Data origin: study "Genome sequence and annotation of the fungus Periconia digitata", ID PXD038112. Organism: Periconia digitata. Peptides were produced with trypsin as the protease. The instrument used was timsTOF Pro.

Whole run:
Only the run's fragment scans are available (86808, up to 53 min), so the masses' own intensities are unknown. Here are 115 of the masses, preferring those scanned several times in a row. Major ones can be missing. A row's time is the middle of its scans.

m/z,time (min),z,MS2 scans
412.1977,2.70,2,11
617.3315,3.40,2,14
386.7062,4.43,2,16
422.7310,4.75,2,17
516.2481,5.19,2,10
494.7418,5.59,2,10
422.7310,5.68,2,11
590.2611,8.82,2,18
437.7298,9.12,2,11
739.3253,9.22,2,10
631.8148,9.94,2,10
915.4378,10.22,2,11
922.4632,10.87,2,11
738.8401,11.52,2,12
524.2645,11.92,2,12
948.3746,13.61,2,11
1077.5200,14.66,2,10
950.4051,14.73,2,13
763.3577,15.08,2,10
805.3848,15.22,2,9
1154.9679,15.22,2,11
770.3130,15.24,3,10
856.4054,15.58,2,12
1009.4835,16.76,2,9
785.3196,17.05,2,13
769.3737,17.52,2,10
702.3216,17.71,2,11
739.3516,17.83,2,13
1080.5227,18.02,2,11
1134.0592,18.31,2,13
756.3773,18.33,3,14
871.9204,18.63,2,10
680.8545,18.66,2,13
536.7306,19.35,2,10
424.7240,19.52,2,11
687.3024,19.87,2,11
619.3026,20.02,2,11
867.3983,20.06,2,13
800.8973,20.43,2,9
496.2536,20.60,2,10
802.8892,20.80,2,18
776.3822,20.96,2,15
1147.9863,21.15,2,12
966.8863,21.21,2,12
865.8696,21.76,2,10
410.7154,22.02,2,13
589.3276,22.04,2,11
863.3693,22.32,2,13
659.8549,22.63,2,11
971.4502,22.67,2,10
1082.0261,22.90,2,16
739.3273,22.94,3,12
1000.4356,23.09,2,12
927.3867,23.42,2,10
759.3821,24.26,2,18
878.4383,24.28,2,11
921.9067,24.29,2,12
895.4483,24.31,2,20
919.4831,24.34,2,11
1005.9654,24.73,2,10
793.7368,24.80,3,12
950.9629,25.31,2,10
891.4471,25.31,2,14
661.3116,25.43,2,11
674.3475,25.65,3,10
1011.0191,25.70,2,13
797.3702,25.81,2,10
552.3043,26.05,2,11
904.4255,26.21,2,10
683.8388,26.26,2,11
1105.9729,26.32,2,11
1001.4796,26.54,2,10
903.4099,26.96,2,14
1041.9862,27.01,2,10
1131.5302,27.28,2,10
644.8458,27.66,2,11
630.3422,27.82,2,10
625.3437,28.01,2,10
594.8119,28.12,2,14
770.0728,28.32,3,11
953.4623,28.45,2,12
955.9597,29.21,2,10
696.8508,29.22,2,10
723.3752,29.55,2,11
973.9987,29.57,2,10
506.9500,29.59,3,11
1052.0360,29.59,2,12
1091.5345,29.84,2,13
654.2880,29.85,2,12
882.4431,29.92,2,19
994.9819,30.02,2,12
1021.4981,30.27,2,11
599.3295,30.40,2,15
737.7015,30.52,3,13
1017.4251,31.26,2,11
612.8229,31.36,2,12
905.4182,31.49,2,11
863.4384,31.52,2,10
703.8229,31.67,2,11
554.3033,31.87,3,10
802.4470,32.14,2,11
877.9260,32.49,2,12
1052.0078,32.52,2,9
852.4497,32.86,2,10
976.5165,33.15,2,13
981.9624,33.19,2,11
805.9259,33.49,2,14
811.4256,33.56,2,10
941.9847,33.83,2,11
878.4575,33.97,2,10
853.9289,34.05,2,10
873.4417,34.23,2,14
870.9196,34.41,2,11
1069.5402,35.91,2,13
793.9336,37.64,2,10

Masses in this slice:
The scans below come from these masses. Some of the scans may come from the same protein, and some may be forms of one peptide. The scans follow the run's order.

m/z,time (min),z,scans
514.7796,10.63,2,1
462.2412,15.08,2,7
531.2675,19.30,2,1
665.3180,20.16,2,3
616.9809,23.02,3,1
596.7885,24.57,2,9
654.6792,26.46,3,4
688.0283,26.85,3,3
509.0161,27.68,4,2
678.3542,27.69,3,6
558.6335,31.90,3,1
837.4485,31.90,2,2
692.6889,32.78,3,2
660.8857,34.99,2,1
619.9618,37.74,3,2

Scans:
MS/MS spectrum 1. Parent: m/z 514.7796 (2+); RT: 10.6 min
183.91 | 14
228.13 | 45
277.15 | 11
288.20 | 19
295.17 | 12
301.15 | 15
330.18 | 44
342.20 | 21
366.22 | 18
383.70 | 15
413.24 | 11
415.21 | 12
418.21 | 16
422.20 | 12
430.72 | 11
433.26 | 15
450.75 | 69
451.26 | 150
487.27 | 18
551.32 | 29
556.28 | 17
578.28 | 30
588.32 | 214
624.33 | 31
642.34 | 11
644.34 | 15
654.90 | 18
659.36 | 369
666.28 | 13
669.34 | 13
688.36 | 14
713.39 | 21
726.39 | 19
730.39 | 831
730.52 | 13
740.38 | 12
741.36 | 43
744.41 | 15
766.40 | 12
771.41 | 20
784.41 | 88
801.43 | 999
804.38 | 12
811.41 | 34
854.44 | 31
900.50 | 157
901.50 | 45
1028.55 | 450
Matched peaks: 288.20 [y2+ +IR], 451.26 [y3+ +Y], 588.32 [y4+ +H], 659.36 [y5+ +A], 330.18 [y5++], 730.39 [y6+ +A], 801.43 [y7+ +A], 900.50 [y8+ +V], 450.75 [y8++], 228.13 [b3+ +GAV], 741.36 [b8+], 854.44 [b9+ +I], 433.26 [y3-H2O+], 642.34 [y5-NH3+], 784.41 [y7-NH3+], 1028.55 [prec+]
Call: GAVAAAHYIR (0.99)
Protein: Fructose-bisphosphate aldolase (PDIGIT_LOCUS13135, A0A9W4UQG6)

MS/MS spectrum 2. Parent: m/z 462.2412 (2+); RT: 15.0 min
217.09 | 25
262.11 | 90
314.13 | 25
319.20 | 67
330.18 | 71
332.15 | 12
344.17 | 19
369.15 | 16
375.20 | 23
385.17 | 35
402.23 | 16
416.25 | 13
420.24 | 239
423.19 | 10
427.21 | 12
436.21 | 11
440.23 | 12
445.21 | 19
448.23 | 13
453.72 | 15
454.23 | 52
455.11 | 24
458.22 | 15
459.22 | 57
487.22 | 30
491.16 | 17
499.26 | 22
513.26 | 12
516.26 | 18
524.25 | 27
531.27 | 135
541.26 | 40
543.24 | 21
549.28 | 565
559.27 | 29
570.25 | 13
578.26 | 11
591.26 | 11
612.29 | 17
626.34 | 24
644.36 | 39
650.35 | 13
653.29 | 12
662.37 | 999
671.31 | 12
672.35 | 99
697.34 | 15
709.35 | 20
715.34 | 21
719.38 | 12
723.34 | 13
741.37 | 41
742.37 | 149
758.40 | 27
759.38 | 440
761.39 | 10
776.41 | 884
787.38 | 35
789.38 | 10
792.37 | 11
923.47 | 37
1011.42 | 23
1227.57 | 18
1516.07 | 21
Matched peaks: 319.20 [y3+ +TAK], 420.24 [y4+ +T], 549.28 [y5+ +E], 662.37 [y6+ +I], 776.41 [y7+ +N], 262.11 [b2+ +FN], 375.20 [b3+ +I], 402.23 [y4-H2O+], 531.27 [y5-H2O+], 644.36 [y6-H2O+], 758.40 [y7-H2O+], 759.38 [y7-NH3+], 487.22 [b4-NH3+], 453.72 [prec-NH3++], 923.47 [prec+], 458.22 [internal-NIET]
Call: FNIETTAK (0.99)
Protein: Fructose-bisphosphate aldolase (PDIGIT_LOCUS13135, A0A9W4UQG6)

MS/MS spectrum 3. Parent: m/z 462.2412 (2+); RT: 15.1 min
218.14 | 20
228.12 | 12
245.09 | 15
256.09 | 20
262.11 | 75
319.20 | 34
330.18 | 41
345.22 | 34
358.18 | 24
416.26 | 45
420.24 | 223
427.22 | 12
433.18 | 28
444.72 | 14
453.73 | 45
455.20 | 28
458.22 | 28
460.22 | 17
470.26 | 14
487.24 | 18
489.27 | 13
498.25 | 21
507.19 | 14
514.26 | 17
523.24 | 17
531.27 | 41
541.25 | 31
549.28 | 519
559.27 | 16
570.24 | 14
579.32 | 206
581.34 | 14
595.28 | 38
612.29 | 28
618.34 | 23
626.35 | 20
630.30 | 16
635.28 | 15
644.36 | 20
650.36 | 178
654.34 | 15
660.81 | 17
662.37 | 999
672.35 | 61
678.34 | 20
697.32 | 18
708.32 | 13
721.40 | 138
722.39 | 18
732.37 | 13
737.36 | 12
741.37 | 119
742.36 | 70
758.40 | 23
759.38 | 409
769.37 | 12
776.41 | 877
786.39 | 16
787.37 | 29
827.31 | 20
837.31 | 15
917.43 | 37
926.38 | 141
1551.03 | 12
The same precursor as scan 2 and at about the same time. The peaks in common include scan 2's b2+, y3+, y4+, y5+, y6+ and y7+.
Matched peaks: 319.20 [y3+ +TAK], 420.24 [y4+ +T], 549.28 [y5+ +E], 662.37 [y6+ +I], 776.41 [y7+ +N], 262.11 [b2+ +FN], 531.27 [y5-H2O+], 644.36 [y6-H2O+], 758.40 [y7-H2O+], 759.38 [y7-NH3+], 245.09 [b2-NH3+], 453.73 [prec-NH3++], 458.22 [internal-NIET]
Call: FNIETTAK (0.99)
Protein: Fructose-bisphosphate aldolase (PDIGIT_LOCUS13135, A0A9W4UQG6)
Apparently also in the isolation window: DSAAYALGR (2+, m/z 462.23): 345.22 [y3+], 416.26 [y4+], 579.32 [y5+], 650.36 [y6+]

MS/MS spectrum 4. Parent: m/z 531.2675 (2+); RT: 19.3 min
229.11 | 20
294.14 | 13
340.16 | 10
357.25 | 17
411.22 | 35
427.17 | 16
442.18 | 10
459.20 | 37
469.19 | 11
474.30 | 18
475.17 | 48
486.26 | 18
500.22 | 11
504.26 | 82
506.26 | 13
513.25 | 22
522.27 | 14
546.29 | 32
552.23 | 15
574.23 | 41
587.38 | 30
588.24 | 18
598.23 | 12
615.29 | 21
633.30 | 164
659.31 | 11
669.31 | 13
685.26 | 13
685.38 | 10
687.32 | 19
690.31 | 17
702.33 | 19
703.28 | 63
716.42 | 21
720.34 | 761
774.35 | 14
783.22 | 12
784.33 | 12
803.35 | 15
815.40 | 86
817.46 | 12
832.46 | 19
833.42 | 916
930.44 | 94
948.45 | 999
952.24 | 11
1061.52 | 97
Matched peaks: 504.26 [y4+], 633.30 [y5+ +E], 720.34 [y6+ +S], 833.42 [y7+ +L], 948.45 [y8+ +D], 687.32 [b6+], 486.26 [y4-H2O+], 702.33 [y6-H2O+], 930.44 [y8-H2O+], 411.22 [b4-H2O+], 669.31 [b6-H2O+], 459.20 [internal-LSEE], 475.17 [internal-SEEE]
Call: IDLSEEEVK (0.99)
Protein: Fructose-bisphosphate aldolase (PDIGIT_LOCUS13135, A0A9W4UQG6)

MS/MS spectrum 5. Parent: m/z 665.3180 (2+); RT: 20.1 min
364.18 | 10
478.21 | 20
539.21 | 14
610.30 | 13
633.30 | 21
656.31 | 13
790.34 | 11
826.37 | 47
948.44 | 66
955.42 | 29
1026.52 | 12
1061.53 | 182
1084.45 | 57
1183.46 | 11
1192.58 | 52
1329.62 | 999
Relative to scan 4, this peptide measures about 268.10 Da heavier. Recurring here: scan 4's y5+ and y8+. Shifted by that mass: that scan's b6+ to 955.42 (b8+ here).
Matched peaks: 633.30 [y5+], 948.44 [y8+ +DLS], 1061.53 [y9+ +I], 1192.58 [y10+ +M], 610.30 [b5+], 826.37 [b7+ +SE], 955.42 [b8+ +E], 478.21 [b8++], 1084.45 [b9+ +E], 364.18 [b3-H2O+], 656.31 [prec-H2O++], 1329.62 [prec+]
Call: HMIDLSEEEVK (0.99)
Protein: Fructose-bisphosphate aldolase (PDIGIT_LOCUS13135, A0A9W4UQG6)

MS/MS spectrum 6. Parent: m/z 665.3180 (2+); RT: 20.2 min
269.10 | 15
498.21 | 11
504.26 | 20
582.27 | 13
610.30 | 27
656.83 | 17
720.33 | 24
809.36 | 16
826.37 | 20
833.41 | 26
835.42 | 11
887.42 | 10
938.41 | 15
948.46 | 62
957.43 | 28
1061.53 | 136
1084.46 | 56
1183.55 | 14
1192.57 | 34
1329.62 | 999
The same precursor as scan 5 and at about the same time. The peaks in common include that scan's b5+, b7+, b9+, y8+, y9+ and y10+.
Matched peaks: 504.26 [y4+], 720.33 [y6+ +SE], 833.41 [y7+ +L], 948.46 [y8+ +D], 1061.53 [y9+ +I], 1192.57 [y10+ +M], 269.10 [b2+ +HM], 610.30 [b5+ +IDL], 826.37 [b7+ +SE], 1084.46 [b9+ +EE], 1183.55 [b10+ +V], 1329.62 [prec+]
Call: HMIDLSEEEVK (0.99)
Protein: Fructose-bisphosphate aldolase (PDIGIT_LOCUS13135, A0A9W4UQG6)

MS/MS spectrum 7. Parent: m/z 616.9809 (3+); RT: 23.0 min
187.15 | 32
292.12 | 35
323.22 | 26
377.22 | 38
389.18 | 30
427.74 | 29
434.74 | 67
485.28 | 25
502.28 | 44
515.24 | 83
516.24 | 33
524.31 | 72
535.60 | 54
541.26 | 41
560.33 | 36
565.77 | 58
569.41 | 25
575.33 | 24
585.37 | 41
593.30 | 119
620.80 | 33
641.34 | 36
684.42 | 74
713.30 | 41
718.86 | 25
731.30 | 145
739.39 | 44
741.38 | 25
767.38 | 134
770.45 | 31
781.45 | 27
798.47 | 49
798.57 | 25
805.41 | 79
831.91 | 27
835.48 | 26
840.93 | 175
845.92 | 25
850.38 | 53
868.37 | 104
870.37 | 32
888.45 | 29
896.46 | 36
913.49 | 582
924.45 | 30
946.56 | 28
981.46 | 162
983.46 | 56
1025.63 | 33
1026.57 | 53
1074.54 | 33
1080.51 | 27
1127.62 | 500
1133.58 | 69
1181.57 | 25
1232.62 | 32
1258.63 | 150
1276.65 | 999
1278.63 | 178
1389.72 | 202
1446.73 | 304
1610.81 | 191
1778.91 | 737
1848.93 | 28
Matched peaks: 515.24 [y4+], 731.30 [y6+ +TD], 868.37 [y7+ +H], 981.46 [y8+ +L], 1080.51 [y9+ +V], 1276.65 [y11+ +PV], 1389.72 [y12+ +I], 1446.73 [y13+ +G], 805.41 [y14++ +Y], 840.93 [y15++ +A], 593.30 [y16+++ +P], 713.30 [y6-H2O+], 850.38 [y7-H2O+], 1258.63 [y11-H2O+], 1848.93 [prec+], 389.18 [internal-PAYG]
Call: APAYGIPVVLHTDHC(cam)AK (0.99)
Protein: Fructose-bisphosphate aldolase (PDIGIT_LOCUS13135, A0A9W4UQG6)

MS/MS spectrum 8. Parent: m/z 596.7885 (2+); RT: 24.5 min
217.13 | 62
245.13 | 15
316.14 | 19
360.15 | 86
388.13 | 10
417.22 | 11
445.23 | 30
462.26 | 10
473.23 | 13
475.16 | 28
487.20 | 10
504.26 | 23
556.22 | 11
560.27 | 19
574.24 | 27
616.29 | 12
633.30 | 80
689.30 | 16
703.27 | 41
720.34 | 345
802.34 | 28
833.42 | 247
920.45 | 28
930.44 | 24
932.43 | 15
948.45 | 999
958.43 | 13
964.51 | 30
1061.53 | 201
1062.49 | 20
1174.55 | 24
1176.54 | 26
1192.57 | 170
Against scan 4, the neutral mass is about 131.04 Da heavier. Recurring here: that scan's y4+, y5+, y6+, y7+ and y8+.
Matched peaks: 504.26 [y4+], 633.30 [y5+ +E], 720.34 [y6+ +S], 833.42 [y7+ +L], 417.22 [y7++], 948.45 [y8+ +D], 1061.53 [y9+ +I], 245.13 [b2+ +MI], 360.15 [b3+ +D], 473.23 [b4+ +L], 560.27 [b5+ +S], 689.30 [b6+ +E], 930.44 [y8-H2O+], 217.13 [a2+], 1192.57 [prec+], 388.13 [internal-EEE], 475.16 [internal-SEEE], 487.20 [internal-EEEV]
Call: MIDLSEEEVK (0.99)
Protein: Fructose-bisphosphate aldolase (PDIGIT_LOCUS13135, A0A9W4UQG6)

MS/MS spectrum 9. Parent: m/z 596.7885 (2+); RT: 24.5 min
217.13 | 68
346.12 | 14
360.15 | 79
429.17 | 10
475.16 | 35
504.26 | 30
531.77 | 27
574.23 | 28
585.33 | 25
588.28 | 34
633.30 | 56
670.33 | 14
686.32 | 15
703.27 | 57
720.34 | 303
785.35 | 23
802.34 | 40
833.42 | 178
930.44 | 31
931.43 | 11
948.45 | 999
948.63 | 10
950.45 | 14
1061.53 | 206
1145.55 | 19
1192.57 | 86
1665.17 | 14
The same precursor as scan 8 and at about the same time. Recurring here: scan 8's b3+, y4+, y5+, y6+, y7+, y8+ and y9+.
Matched peaks: 504.26 [y4+], 633.30 [y5+ +E], 720.34 [y6+ +S], 833.42 [y7+ +L], 948.45 [y8+ +D], 1061.53 [y9+ +I], 360.15 [b3+ +MID], 930.44 [y8-H2O+], 931.43 [y8-NH3+], 217.13 [a2+], 588.28 [prec-NH3++], 1192.57 [prec+], 346.12 [internal-SEE]
Call: MIDLSEEEVK (0.99)
Protein: Fructose-bisphosphate aldolase (PDIGIT_LOCUS13135, A0A9W4UQG6)

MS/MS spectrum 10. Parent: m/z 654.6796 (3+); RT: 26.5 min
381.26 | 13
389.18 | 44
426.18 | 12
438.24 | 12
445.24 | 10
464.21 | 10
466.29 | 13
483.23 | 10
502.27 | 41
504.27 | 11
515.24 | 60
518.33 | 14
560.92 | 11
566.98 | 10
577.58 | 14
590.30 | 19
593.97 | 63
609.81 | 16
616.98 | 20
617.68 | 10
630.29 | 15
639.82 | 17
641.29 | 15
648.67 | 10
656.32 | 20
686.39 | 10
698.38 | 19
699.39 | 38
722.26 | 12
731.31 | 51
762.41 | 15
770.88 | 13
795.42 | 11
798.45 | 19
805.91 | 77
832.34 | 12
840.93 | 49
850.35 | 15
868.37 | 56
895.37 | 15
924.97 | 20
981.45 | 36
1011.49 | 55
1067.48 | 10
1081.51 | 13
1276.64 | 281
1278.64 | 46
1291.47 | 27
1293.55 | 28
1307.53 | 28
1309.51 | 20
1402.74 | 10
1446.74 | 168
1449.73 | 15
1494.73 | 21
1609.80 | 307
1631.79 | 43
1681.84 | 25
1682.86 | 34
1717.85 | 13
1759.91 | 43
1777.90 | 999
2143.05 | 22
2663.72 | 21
Compared with scan 7, the neutral mass is about 113.10 Da heavier. Recurring here: scan 7's y4+, y6+, y7+, y8+, y11+, y13+ and y15++.
Matched peaks: 515.24 [y4+], 731.31 [y6+ +TD], 868.37 [y7+ +H], 981.45 [y8+ +L], 590.30 [y10++ +VV], 1276.64 [y11+ +P], 1446.74 [y13+ +GI], 1609.80 [y14+ +Y], 840.93 [y15++ +A], 1777.90 [y16+ +P], 924.97 [y17++ +A], 616.98 [y17+++], 686.39 [b7+], 850.35 [y7-H2O+], 426.18 [y7-NH3++], 648.67 [prec-H2O+++], 502.27 [internal-PAYGI]
Call: IAPAYGIPVVLHTDHC(cam)AK (0.99)
Protein: Fructose-bisphosphate aldolase (PDIGIT_LOCUS13135, A0A9W4UQG6)

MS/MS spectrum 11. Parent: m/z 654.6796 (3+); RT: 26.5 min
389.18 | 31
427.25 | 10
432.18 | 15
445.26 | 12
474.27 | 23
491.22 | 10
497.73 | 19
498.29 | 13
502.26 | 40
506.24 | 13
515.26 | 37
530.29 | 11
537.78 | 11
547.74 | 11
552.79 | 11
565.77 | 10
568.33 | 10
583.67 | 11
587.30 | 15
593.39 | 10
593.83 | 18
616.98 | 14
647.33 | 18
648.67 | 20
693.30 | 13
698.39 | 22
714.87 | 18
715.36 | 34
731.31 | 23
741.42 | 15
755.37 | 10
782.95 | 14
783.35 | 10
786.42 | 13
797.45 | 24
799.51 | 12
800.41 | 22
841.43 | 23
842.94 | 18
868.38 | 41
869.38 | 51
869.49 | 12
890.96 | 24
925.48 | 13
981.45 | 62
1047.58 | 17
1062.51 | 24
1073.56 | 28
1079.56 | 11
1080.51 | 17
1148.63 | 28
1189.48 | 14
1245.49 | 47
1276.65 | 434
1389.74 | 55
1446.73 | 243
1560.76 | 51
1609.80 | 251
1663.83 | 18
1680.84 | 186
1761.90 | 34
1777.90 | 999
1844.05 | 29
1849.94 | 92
Same precursor as scan 10 and at about the same time. The peaks in common include that scan's y6+, y7+, y8+, y11+, y13+, y14+, y16+ and y17+++.
Matched peaks: 731.31 [y6+], 868.38 [y7+ +H], 981.45 [y8+ +L], 491.22 [y8++], 1080.51 [y9+ +V], 1276.65 [y11+ +PV], 1389.74 [y12+ +I], 1446.73 [y13+ +G], 1609.80 [y14+ +Y], 1680.84 [y15+ +A], 1777.90 [y16+ +P], 616.98 [y17+++ +A], 1062.51 [y9-H2O+], 714.87 [y13-H2O++], 715.36 [y13-NH3++], 1663.83 [y15-NH3+], 648.67 [prec-H2O+++], 389.18 [internal-PAYG], 502.26 [internal-PAYGI]
Call: IAPAYGIPVVLHTDHC(cam)AK (0.99)
Protein: Fructose-bisphosphate aldolase (PDIGIT_LOCUS13135, A0A9W4UQG6)

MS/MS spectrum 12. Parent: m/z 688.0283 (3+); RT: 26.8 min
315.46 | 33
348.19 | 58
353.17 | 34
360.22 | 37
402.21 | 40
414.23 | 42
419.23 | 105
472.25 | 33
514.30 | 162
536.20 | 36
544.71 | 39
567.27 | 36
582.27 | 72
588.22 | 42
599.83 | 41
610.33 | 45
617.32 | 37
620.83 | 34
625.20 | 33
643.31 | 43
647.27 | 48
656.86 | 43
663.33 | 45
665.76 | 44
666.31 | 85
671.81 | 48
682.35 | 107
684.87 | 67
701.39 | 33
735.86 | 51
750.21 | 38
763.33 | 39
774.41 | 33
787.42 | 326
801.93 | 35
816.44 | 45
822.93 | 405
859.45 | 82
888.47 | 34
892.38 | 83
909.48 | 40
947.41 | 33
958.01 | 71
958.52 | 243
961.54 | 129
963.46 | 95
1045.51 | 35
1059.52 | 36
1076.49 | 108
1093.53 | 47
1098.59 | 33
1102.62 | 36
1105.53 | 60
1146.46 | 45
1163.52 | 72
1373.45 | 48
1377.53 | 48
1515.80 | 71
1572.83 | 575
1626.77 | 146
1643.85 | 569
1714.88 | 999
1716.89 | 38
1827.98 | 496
Matched peaks: 360.22 [y3+ +NVK], 514.30 [y5+ +PG], 961.54 [y9+], 1098.59 [y10+ +H], 684.87 [y13++ +GNV], 1515.80 [y14+ +F], 1572.83 [y15+ +G], 1643.85 [y16+ +A], 1714.88 [y17+ +A], 1827.98 [y18+ +I], 958.01 [y19++ +S], 348.19 [b3+ +FSI], 419.23 [b4+ +A], 472.25 [b5-H2O+], 682.35 [prec-NH3+++]
Call: FSIAAGFGNVHGVYKPGNVK (0.99)
Protein: Fructose-bisphosphate aldolase (PDIGIT_LOCUS13135, A0A9W4UQG6)

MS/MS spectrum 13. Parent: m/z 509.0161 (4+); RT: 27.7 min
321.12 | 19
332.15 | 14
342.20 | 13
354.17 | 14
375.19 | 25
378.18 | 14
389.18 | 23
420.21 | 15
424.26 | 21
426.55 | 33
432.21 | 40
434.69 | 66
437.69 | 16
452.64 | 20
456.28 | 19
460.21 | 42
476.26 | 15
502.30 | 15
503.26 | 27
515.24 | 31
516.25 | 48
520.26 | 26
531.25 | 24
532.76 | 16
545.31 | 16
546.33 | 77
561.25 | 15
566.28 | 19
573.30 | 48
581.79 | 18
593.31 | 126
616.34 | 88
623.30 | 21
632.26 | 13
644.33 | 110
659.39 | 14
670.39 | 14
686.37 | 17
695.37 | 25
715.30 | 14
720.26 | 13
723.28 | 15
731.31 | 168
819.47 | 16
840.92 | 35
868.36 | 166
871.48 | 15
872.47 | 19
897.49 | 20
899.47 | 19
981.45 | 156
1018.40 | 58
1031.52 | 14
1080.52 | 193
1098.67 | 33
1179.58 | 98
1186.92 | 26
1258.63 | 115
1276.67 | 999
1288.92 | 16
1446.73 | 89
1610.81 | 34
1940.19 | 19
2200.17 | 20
Compared with scan 10, this peptide measures about 71.02 Da heavier. Shared peaks include that scan's y4+, y6+, y7+, y8+, y13+ and y15++.
Matched peaks: 378.18 [y3+ +C(cam)AK], 515.24 [y4+ +H], 731.31 [y6+ +TD], 868.36 [y7+ +H], 434.69 [y7++], 981.45 [y8+ +L], 1080.52 [y9+ +V], 1179.58 [y10+ +V], 1276.67 [y11+ +P], 695.37 [y12++ +I], 1446.73 [y13+ +G], 840.92 [y15++ +AY], 593.31 [y16+++ +P], 644.33 [b7+], 581.79 [y10-NH3++], 1258.63 [y11-H2O+], 686.37 [y12-H2O++], 899.47 [b17-H2O++], 616.34 [a7+], 389.18 [internal-PAYG]
Call: AIAPAYGIPVVLHTDHC(cam)AK (0.99)
Protein: Fructose-bisphosphate aldolase (PDIGIT_LOCUS13135, A0A9W4UQG6)

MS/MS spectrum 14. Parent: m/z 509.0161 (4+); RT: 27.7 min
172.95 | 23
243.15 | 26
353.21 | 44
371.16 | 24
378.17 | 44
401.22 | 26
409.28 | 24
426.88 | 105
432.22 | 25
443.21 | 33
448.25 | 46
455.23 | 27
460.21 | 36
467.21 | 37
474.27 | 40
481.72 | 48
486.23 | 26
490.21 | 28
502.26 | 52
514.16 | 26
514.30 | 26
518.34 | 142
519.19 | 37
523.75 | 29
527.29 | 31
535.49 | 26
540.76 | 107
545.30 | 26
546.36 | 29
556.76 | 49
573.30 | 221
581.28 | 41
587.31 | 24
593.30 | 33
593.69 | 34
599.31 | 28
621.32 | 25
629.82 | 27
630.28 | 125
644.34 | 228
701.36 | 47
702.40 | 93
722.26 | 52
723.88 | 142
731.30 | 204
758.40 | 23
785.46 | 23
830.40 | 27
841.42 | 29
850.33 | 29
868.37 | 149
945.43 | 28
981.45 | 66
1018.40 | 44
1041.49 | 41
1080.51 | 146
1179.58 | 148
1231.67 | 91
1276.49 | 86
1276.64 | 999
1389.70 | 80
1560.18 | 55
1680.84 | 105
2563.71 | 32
The same precursor as scan 13 and at about the same time. Shared peaks include that scan's b7+, y3+, y6+, y7+, y8+, y9+, y10+ and y16+++.
Matched peaks: 378.17 [y3+ +C(cam)AK], 731.30 [y6+ +TDH], 868.37 [y7+ +H], 981.45 [y8+ +L], 1080.51 [y9+ +V], 540.76 [y9++], 1179.58 [y10+ +V], 1276.64 [y11+ +P], 1389.70 [y12+ +I], 723.88 [y13++ +G], 1680.84 [y15+ +AY], 593.30 [y16+++ +P], 353.21 [b4+], 587.31 [b6+ +AY], 644.34 [b7+ +G], 702.40 [b14++], 581.28 [y10-H2O++], 629.82 [y11-H2O++], 409.28 [internal-IPVV], 502.26 [internal-PAYGI], 599.31 [internal-PAYGIP]
Call: AIAPAYGIPVVLHTDHC(cam)AK (0.99)
Protein: Fructose-bisphosphate aldolase (PDIGIT_LOCUS13135, A0A9W4UQG6)

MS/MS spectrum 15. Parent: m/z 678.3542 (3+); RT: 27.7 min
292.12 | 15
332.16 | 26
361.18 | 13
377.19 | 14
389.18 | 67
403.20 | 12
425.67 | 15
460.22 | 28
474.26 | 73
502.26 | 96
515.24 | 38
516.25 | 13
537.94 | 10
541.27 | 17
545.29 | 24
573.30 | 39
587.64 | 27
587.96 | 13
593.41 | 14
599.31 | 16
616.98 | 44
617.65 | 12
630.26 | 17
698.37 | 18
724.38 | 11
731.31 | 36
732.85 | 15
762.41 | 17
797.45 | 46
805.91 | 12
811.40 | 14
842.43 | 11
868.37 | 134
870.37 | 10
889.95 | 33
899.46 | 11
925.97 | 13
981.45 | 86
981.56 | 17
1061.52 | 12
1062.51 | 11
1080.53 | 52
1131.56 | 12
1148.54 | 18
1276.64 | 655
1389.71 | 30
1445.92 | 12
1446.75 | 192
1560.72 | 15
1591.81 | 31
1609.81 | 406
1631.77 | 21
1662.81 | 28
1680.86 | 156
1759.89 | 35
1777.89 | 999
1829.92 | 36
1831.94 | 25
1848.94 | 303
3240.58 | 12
Same neutral mass as scan 13, at another charge and at about the same time. Recurring here: scan 13's y4+, y6+, y7+, y8+, y9+ and y13+.
Matched peaks: 515.24 [y4+], 630.26 [y5+ +D], 731.31 [y6+ +T], 868.37 [y7+ +H], 981.45 [y8+ +L], 1080.53 [y9+ +V], 1276.64 [y11+ +PV], 1389.71 [y12+ +I], 1446.75 [y13+ +G], 1609.81 [y14+ +Y], 1680.86 [y15+ +A], 1777.89 [y16+ +P], 1848.94 [y17+ +A], 616.98 [y17+++], 1062.51 [y9-H2O+], 1591.81 [y14-H2O+], 1662.81 [y15-H2O+], 1759.89 [y16-H2O+], 1831.94 [y17-NH3+], 899.46 [b17-H2O++], 332.16 [internal-PAY], 389.18 [internal-PAYG], 403.20 [internal-APAY], 502.26 [internal-PAYGI]
Call: AIAPAYGIPVVLHTDHC(cam)AK (0.99)
Protein: Fructose-bisphosphate aldolase (PDIGIT_LOCUS13135, A0A9W4UQG6)

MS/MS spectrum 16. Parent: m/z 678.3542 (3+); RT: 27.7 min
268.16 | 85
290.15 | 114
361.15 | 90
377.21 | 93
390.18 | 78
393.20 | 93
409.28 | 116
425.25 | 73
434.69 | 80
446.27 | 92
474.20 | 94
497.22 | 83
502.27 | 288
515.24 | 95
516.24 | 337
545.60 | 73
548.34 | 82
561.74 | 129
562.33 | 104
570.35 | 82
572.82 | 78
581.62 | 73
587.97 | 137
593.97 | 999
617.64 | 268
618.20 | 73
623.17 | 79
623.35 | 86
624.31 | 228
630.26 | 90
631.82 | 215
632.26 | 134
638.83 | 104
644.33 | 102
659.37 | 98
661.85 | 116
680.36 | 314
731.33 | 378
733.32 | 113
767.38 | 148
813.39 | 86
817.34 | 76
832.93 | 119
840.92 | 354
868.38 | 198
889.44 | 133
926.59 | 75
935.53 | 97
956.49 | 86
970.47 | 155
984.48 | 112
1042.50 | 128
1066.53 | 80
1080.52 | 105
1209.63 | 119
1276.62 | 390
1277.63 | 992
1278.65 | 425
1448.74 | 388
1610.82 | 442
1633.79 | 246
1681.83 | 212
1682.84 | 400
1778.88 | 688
The same precursor as scan 15 and at about the same time. Recurring here: scan 15's y4+, y5+, y7+, y9+ and y11+.
Matched peaks: 515.24 [y4+], 630.26 [y5+ +D], 731.33 [y6+ +T], 868.38 [y7+ +H], 434.69 [y7++], 1080.52 [y9+ +VL], 1276.62 [y11+ +PV], 638.83 [y11++], 840.92 [y15++], 361.15 [y3-NH3+], 935.53 [b10-H2O+]
Call: AIAPAYGIPVVLHTDHC(cam)AK (0.90)
Protein: Fructose-bisphosphate aldolase (PDIGIT_LOCUS13135, A0A9W4UQG6)

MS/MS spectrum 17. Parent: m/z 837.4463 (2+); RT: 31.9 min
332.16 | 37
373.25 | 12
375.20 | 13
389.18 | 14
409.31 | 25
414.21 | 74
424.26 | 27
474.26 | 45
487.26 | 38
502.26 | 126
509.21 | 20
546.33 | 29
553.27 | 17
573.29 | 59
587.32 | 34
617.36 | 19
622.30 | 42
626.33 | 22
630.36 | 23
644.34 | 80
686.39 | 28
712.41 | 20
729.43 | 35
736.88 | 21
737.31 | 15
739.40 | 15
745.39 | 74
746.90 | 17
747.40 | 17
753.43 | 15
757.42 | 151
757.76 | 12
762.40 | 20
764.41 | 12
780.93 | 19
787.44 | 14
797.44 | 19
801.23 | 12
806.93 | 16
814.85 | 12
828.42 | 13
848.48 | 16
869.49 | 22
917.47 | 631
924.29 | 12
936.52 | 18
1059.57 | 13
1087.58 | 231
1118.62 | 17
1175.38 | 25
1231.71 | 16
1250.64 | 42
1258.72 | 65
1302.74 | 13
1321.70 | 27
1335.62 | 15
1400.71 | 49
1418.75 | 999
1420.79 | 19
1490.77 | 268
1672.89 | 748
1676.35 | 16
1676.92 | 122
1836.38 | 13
Relative to scan 13, the neutral mass is about 359.16 Da lighter. Shared peaks include scan 13's b7+. Shifted by that mass: scan 13's y7+ to 509.21 (y4+ here), y8+ to 622.30 (y5+ here), y13+ to 1087.58 (y10+ here).
Matched peaks: 509.21 [y4+], 622.30 [y5+ +L], 917.47 [y8+ +PVV], 1087.58 [y10+ +GI], 1250.64 [y11+ +Y], 1321.70 [y12+ +A], 1418.75 [y13+ +P], 745.39 [y14++ +A], 424.26 [b5+], 587.32 [b6+ +Y], 644.34 [b7+ +G], 757.42 [b8+ +I], 1302.74 [b13+], 1400.71 [y13-H2O+], 626.33 [b7-H2O+], 739.40 [b8-H2O+], 729.43 [a8+], 332.16 [internal-PAY], 389.18 [internal-PAYG], 502.26 [internal-PAYGI]
Call: AIAPAYGIPVVLHTDH (0.99)
Protein: Fructose-bisphosphate aldolase (PDIGIT_LOCUS13135, A0A9W4UQG6)

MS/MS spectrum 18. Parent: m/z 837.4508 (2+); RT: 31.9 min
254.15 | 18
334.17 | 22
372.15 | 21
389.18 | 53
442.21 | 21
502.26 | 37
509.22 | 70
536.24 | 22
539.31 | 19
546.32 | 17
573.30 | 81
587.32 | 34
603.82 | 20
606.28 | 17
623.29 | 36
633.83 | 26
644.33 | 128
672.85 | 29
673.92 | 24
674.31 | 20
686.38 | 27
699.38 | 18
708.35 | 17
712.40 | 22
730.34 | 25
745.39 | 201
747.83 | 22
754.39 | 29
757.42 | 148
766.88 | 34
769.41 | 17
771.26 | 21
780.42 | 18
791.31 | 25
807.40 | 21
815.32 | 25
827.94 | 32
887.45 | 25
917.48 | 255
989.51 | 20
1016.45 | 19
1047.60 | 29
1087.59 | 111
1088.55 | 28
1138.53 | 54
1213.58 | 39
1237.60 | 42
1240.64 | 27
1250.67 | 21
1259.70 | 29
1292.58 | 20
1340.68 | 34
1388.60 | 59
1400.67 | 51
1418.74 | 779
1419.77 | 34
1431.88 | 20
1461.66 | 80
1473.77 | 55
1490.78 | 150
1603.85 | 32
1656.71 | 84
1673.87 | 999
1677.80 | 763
The same precursor as scan 17 and at about the same time. Shared peaks include that scan's b7+, b8+, y4+, y8+, y10+, y11+, y13+ and y14++.
Matched peaks: 372.15 [y3+ +TDH], 509.22 [y4+ +H], 917.48 [y8+], 1087.59 [y10+ +GI], 1250.67 [y11+ +Y], 1418.74 [y13+ +PA], 745.39 [y14++ +A], 587.32 [b6+], 644.33 [b7+ +G], 757.42 [b8+ +I], 334.17 [internal-YGI], 389.18 [internal-PAYG]
Call: AIAPAYGIPVVLHTDH (0.99)
Protein: Fructose-bisphosphate aldolase (PDIGIT_LOCUS13135, A0A9W4UQG6)

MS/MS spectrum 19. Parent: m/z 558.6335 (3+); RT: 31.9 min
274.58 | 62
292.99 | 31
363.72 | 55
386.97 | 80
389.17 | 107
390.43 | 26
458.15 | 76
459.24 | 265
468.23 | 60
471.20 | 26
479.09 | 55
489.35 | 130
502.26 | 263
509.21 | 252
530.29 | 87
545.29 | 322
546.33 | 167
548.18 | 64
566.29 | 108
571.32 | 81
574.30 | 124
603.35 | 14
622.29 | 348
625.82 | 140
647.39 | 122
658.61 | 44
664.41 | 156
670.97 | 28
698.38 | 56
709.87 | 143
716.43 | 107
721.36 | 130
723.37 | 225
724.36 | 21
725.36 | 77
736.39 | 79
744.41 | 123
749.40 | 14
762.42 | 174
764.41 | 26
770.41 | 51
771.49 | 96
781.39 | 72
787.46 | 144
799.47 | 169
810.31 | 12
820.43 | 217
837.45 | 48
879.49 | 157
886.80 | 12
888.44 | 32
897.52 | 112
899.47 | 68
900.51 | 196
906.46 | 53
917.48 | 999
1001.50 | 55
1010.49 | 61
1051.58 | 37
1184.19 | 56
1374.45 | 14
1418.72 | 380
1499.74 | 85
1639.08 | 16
Same neutral mass as scan 17, at another charge and at about the same time. The peaks in common include scan 17's y4+, y5+, y8+ and y13+.
Matched peaks: 509.21 [y4+], 622.29 [y5+ +L], 721.36 [y6+ +V], 820.43 [y7+ +V], 917.48 [y8+ +P], 459.24 [y8++], 625.82 [y11++ +YGI], 1418.72 [y13+ +PA], 709.87 [y13++], 899.47 [y8-H2O+], 736.39 [y14-H2O++], 837.45 [prec++], 502.26 [internal-PAYGI], 546.33 [internal-PVVLH], 647.39 [internal-PVVLHT]
Call: AIAPAYGIPVVLHTDH (0.90)
Protein: Fructose-bisphosphate aldolase (PDIGIT_LOCUS13135, A0A9W4UQG6)

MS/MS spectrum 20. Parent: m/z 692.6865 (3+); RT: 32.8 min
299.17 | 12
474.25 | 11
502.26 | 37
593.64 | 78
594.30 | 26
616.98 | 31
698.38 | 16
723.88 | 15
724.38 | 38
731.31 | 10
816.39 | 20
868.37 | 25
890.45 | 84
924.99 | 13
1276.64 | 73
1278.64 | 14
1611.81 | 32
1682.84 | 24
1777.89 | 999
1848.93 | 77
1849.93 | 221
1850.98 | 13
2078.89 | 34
Matched peaks: 731.31 [y6+], 868.37 [y7+ +H], 1276.64 [y11+], 723.88 [y13++ +GI], 1777.89 [y16+ +PAY], 1848.93 [y17+ +A], 924.99 [y17++], 616.98 [y17+++], 299.17 [b3+ +(carb)-AIA], 502.26 [internal-PAYGI]
Call: (carb)-AIAPAYGIPVVLHTDHC(cam)AK (0.35) / none of these (0.65)
Protein: Fructose-bisphosphate aldolase (PDIGIT_LOCUS13135, A0A9W4UQG6), if the peptide is right

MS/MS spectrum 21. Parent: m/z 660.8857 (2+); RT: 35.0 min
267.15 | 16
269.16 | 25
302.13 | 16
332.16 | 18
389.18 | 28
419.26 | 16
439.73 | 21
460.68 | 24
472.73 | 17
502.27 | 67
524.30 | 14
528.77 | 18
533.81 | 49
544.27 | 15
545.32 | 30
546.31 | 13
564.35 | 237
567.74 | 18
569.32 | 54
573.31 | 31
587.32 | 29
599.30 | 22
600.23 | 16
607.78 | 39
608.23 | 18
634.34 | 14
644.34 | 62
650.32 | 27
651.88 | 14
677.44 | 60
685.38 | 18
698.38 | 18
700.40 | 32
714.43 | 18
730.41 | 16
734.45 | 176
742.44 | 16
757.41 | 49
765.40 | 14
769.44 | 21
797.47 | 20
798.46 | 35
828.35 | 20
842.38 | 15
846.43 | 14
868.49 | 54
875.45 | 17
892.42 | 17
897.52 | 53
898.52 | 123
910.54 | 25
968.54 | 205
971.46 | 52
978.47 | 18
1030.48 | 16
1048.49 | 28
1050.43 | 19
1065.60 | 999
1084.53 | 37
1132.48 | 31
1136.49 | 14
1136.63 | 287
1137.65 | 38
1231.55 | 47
Compared with scan 17, the neutral mass is about 353.12 Da lighter. Shared peaks include scan 17's b6+ and b7+. Moved by the same mass: scan 17's y8+ to 564.35 (y5+ here), y10+ to 734.45 (y7+ here), y11+ to 897.52 (y8+ here).
Matched peaks: 269.16 [y2+ +LH], 564.35 [y5+ +PVV], 677.44 [y6+ +I], 734.45 [y7+ +G], 897.52 [y8+ +Y], 968.54 [y9+ +A], 1065.60 [y10+ +P], 1136.63 [y11+ +A], 587.32 [b6+], 644.34 [b7+ +G], 651.88 [prec-H2O++], 332.16 [internal-PAY], 389.18 [internal-PAYG], 502.27 [internal-PAYGI]
Call: AIAPAYGIPVVLH (0.99)
Protein: Fructose-bisphosphate aldolase (PDIGIT_LOCUS13135, A0A9W4UQG6)

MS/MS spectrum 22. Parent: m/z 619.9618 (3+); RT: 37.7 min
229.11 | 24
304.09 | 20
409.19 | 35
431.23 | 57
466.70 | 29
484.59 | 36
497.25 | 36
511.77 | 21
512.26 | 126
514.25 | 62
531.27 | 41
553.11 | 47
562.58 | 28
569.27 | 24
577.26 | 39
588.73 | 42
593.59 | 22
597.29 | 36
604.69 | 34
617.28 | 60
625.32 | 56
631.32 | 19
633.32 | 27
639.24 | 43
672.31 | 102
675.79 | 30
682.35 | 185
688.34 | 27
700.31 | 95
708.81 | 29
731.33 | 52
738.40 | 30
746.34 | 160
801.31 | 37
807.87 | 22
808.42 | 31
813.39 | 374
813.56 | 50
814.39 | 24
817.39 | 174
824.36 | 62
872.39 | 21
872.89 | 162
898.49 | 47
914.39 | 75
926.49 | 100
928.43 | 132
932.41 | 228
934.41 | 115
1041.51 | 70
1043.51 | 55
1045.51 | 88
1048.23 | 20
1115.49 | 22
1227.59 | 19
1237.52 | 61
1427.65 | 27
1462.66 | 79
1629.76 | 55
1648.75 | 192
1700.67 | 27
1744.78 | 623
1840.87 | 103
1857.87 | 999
Matched peaks: 431.23 [y3+ +HFK], 631.32 [y5+ +EA], 746.34 [y6+ +D], 817.39 [y7+ +A], 409.19 [y7++], 932.41 [y8+ +D], 466.70 [y8++], 1045.51 [y9+ +L], 617.28 [y11++ +GM], 731.33 [y13++ +LD], 824.36 [y14++ +W], 1744.78 [y15+ +P], 872.89 [y15++], 625.32 [b5+], 682.35 [b6+ +G], 813.39 [b7+ +M], 926.49 [b8+ +L], 1041.51 [b9+ +D], 1227.59 [b11+ +AD], 1427.65 [b13+ +EA], 914.39 [y8-H2O+], 514.25 [y9-H2O++], 1629.76 [y14-H2O+], 1857.87 [prec+], 569.27 [internal-PWLDG], 700.31 [internal-PWLDGM]
Call: LPWLDGMLDADEAHFK (0.99)
Protein: Fructose-bisphosphate aldolase (PDIGIT_LOCUS13135, A0A9W4UQG6)

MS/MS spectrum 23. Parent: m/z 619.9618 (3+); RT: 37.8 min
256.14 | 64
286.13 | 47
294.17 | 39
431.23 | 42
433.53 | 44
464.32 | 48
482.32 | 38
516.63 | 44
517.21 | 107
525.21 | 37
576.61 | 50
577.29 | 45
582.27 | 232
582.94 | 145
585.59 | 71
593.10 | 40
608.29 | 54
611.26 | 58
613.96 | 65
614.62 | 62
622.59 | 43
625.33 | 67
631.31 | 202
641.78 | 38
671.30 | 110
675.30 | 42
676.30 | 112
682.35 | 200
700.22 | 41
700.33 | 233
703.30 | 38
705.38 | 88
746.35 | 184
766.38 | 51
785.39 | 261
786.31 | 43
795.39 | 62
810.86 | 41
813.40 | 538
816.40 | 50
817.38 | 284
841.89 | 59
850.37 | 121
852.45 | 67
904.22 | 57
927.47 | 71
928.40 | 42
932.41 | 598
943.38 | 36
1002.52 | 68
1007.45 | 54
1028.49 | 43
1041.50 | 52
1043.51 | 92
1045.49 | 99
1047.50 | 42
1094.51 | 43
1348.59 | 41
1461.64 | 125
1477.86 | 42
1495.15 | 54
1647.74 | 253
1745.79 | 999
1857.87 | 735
Same precursor as scan 22 and at about the same time. The peaks in common include that scan's b7+, b9+, y3+, y5+, y6+, y7+, y8+ and y9+.
Matched peaks: 431.23 [y3+ +HFK], 631.31 [y5+ +EA], 746.35 [y6+ +D], 817.38 [y7+ +A], 932.41 [y8+ +D], 1045.49 [y9+ +L], 1348.59 [y12+ +DGM], 1461.64 [y13+ +L], 1647.74 [y14+ +W], 582.27 [y15+++ +P], 625.33 [b5+], 682.35 [b6+ +G], 813.40 [b7+ +M], 1041.50 [b9+ +LD], 795.39 [b7-H2O+], 1094.51 [b10-H2O+], 613.96 [prec-H2O+++], 1857.87 [prec+]
Call: LPWLDGMLDADEAHFK (0.99)
Protein: Fructose-bisphosphate aldolase (PDIGIT_LOCUS13135, A0A9W4UQG6)

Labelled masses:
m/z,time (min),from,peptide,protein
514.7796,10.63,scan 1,GAVAAAHYIR,Fructose-bisphosphate aldolase (A0A9W4UQG6)
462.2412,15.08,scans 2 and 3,FNIETTAK,Fructose-bisphosphate aldolase (A0A9W4UQG6)
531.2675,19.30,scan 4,IDLSEEEVK,Fructose-bisphosphate aldolase (A0A9W4UQG6)
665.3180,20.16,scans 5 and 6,HMIDLSEEEVK,Fructose-bisphosphate aldolase (A0A9W4UQG6)
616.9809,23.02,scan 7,APAYGIPVVLHTDHC(cam)AK,Fructose-bisphosphate aldolase (A0A9W4UQG6)
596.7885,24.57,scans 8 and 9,MIDLSEEEVK,Fructose-bisphosphate aldolase (A0A9W4UQG6)
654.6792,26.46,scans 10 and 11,IAPAYGIPVVLHTDHC(cam)AK,Fructose-bisphosphate aldolase (A0A9W4UQG6)
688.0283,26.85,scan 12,FSIAAGFGNVHGVYKPGNVK,Fructose-bisphosphate aldolase (A0A9W4UQG6)
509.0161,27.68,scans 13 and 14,AIAPAYGIPVVLHTDHC(cam)AK,Fructose-bisphosphate aldolase (A0A9W4UQG6)
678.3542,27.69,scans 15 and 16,AIAPAYGIPVVLHTDHC(cam)AK,Fructose-bisphosphate aldolase (A0A9W4UQG6)
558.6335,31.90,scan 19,AIAPAYGIPVVLHTDH,Fructose-bisphosphate aldolase (A0A9W4UQG6)
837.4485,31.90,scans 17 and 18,AIAPAYGIPVVLHTDH,Fructose-bisphosphate aldolase (A0A9W4UQG6)
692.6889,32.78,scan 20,(carb)-AIAPAYGIPVVLHTDHC(cam)AK (only a guess),"Fructose-bisphosphate aldolase (A0A9W4UQG6), if the peptide is right"
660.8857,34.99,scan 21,AIAPAYGIPVVLH,Fructose-bisphosphate aldolase (A0A9W4UQG6)
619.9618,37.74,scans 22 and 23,LPWLDGMLDADEAHFK,Fructose-bisphosphate aldolase (A0A9W4UQG6)

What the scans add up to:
- Scans 1, 2, 3, 4, 5, 6, 7, 8, 9, 10, 11, 12, 13, 14, 15, 16, 17, 18, 19, 21, 22 and 23: 12 peptides of Fructose-bisphosphate aldolase (PDIGIT_LOCUS13135, A0A9W4UQG6). These scans cover residues 86-114, 117-132, 142-160 and 217-236 of its 360 residues. Scan 20 may belong here too.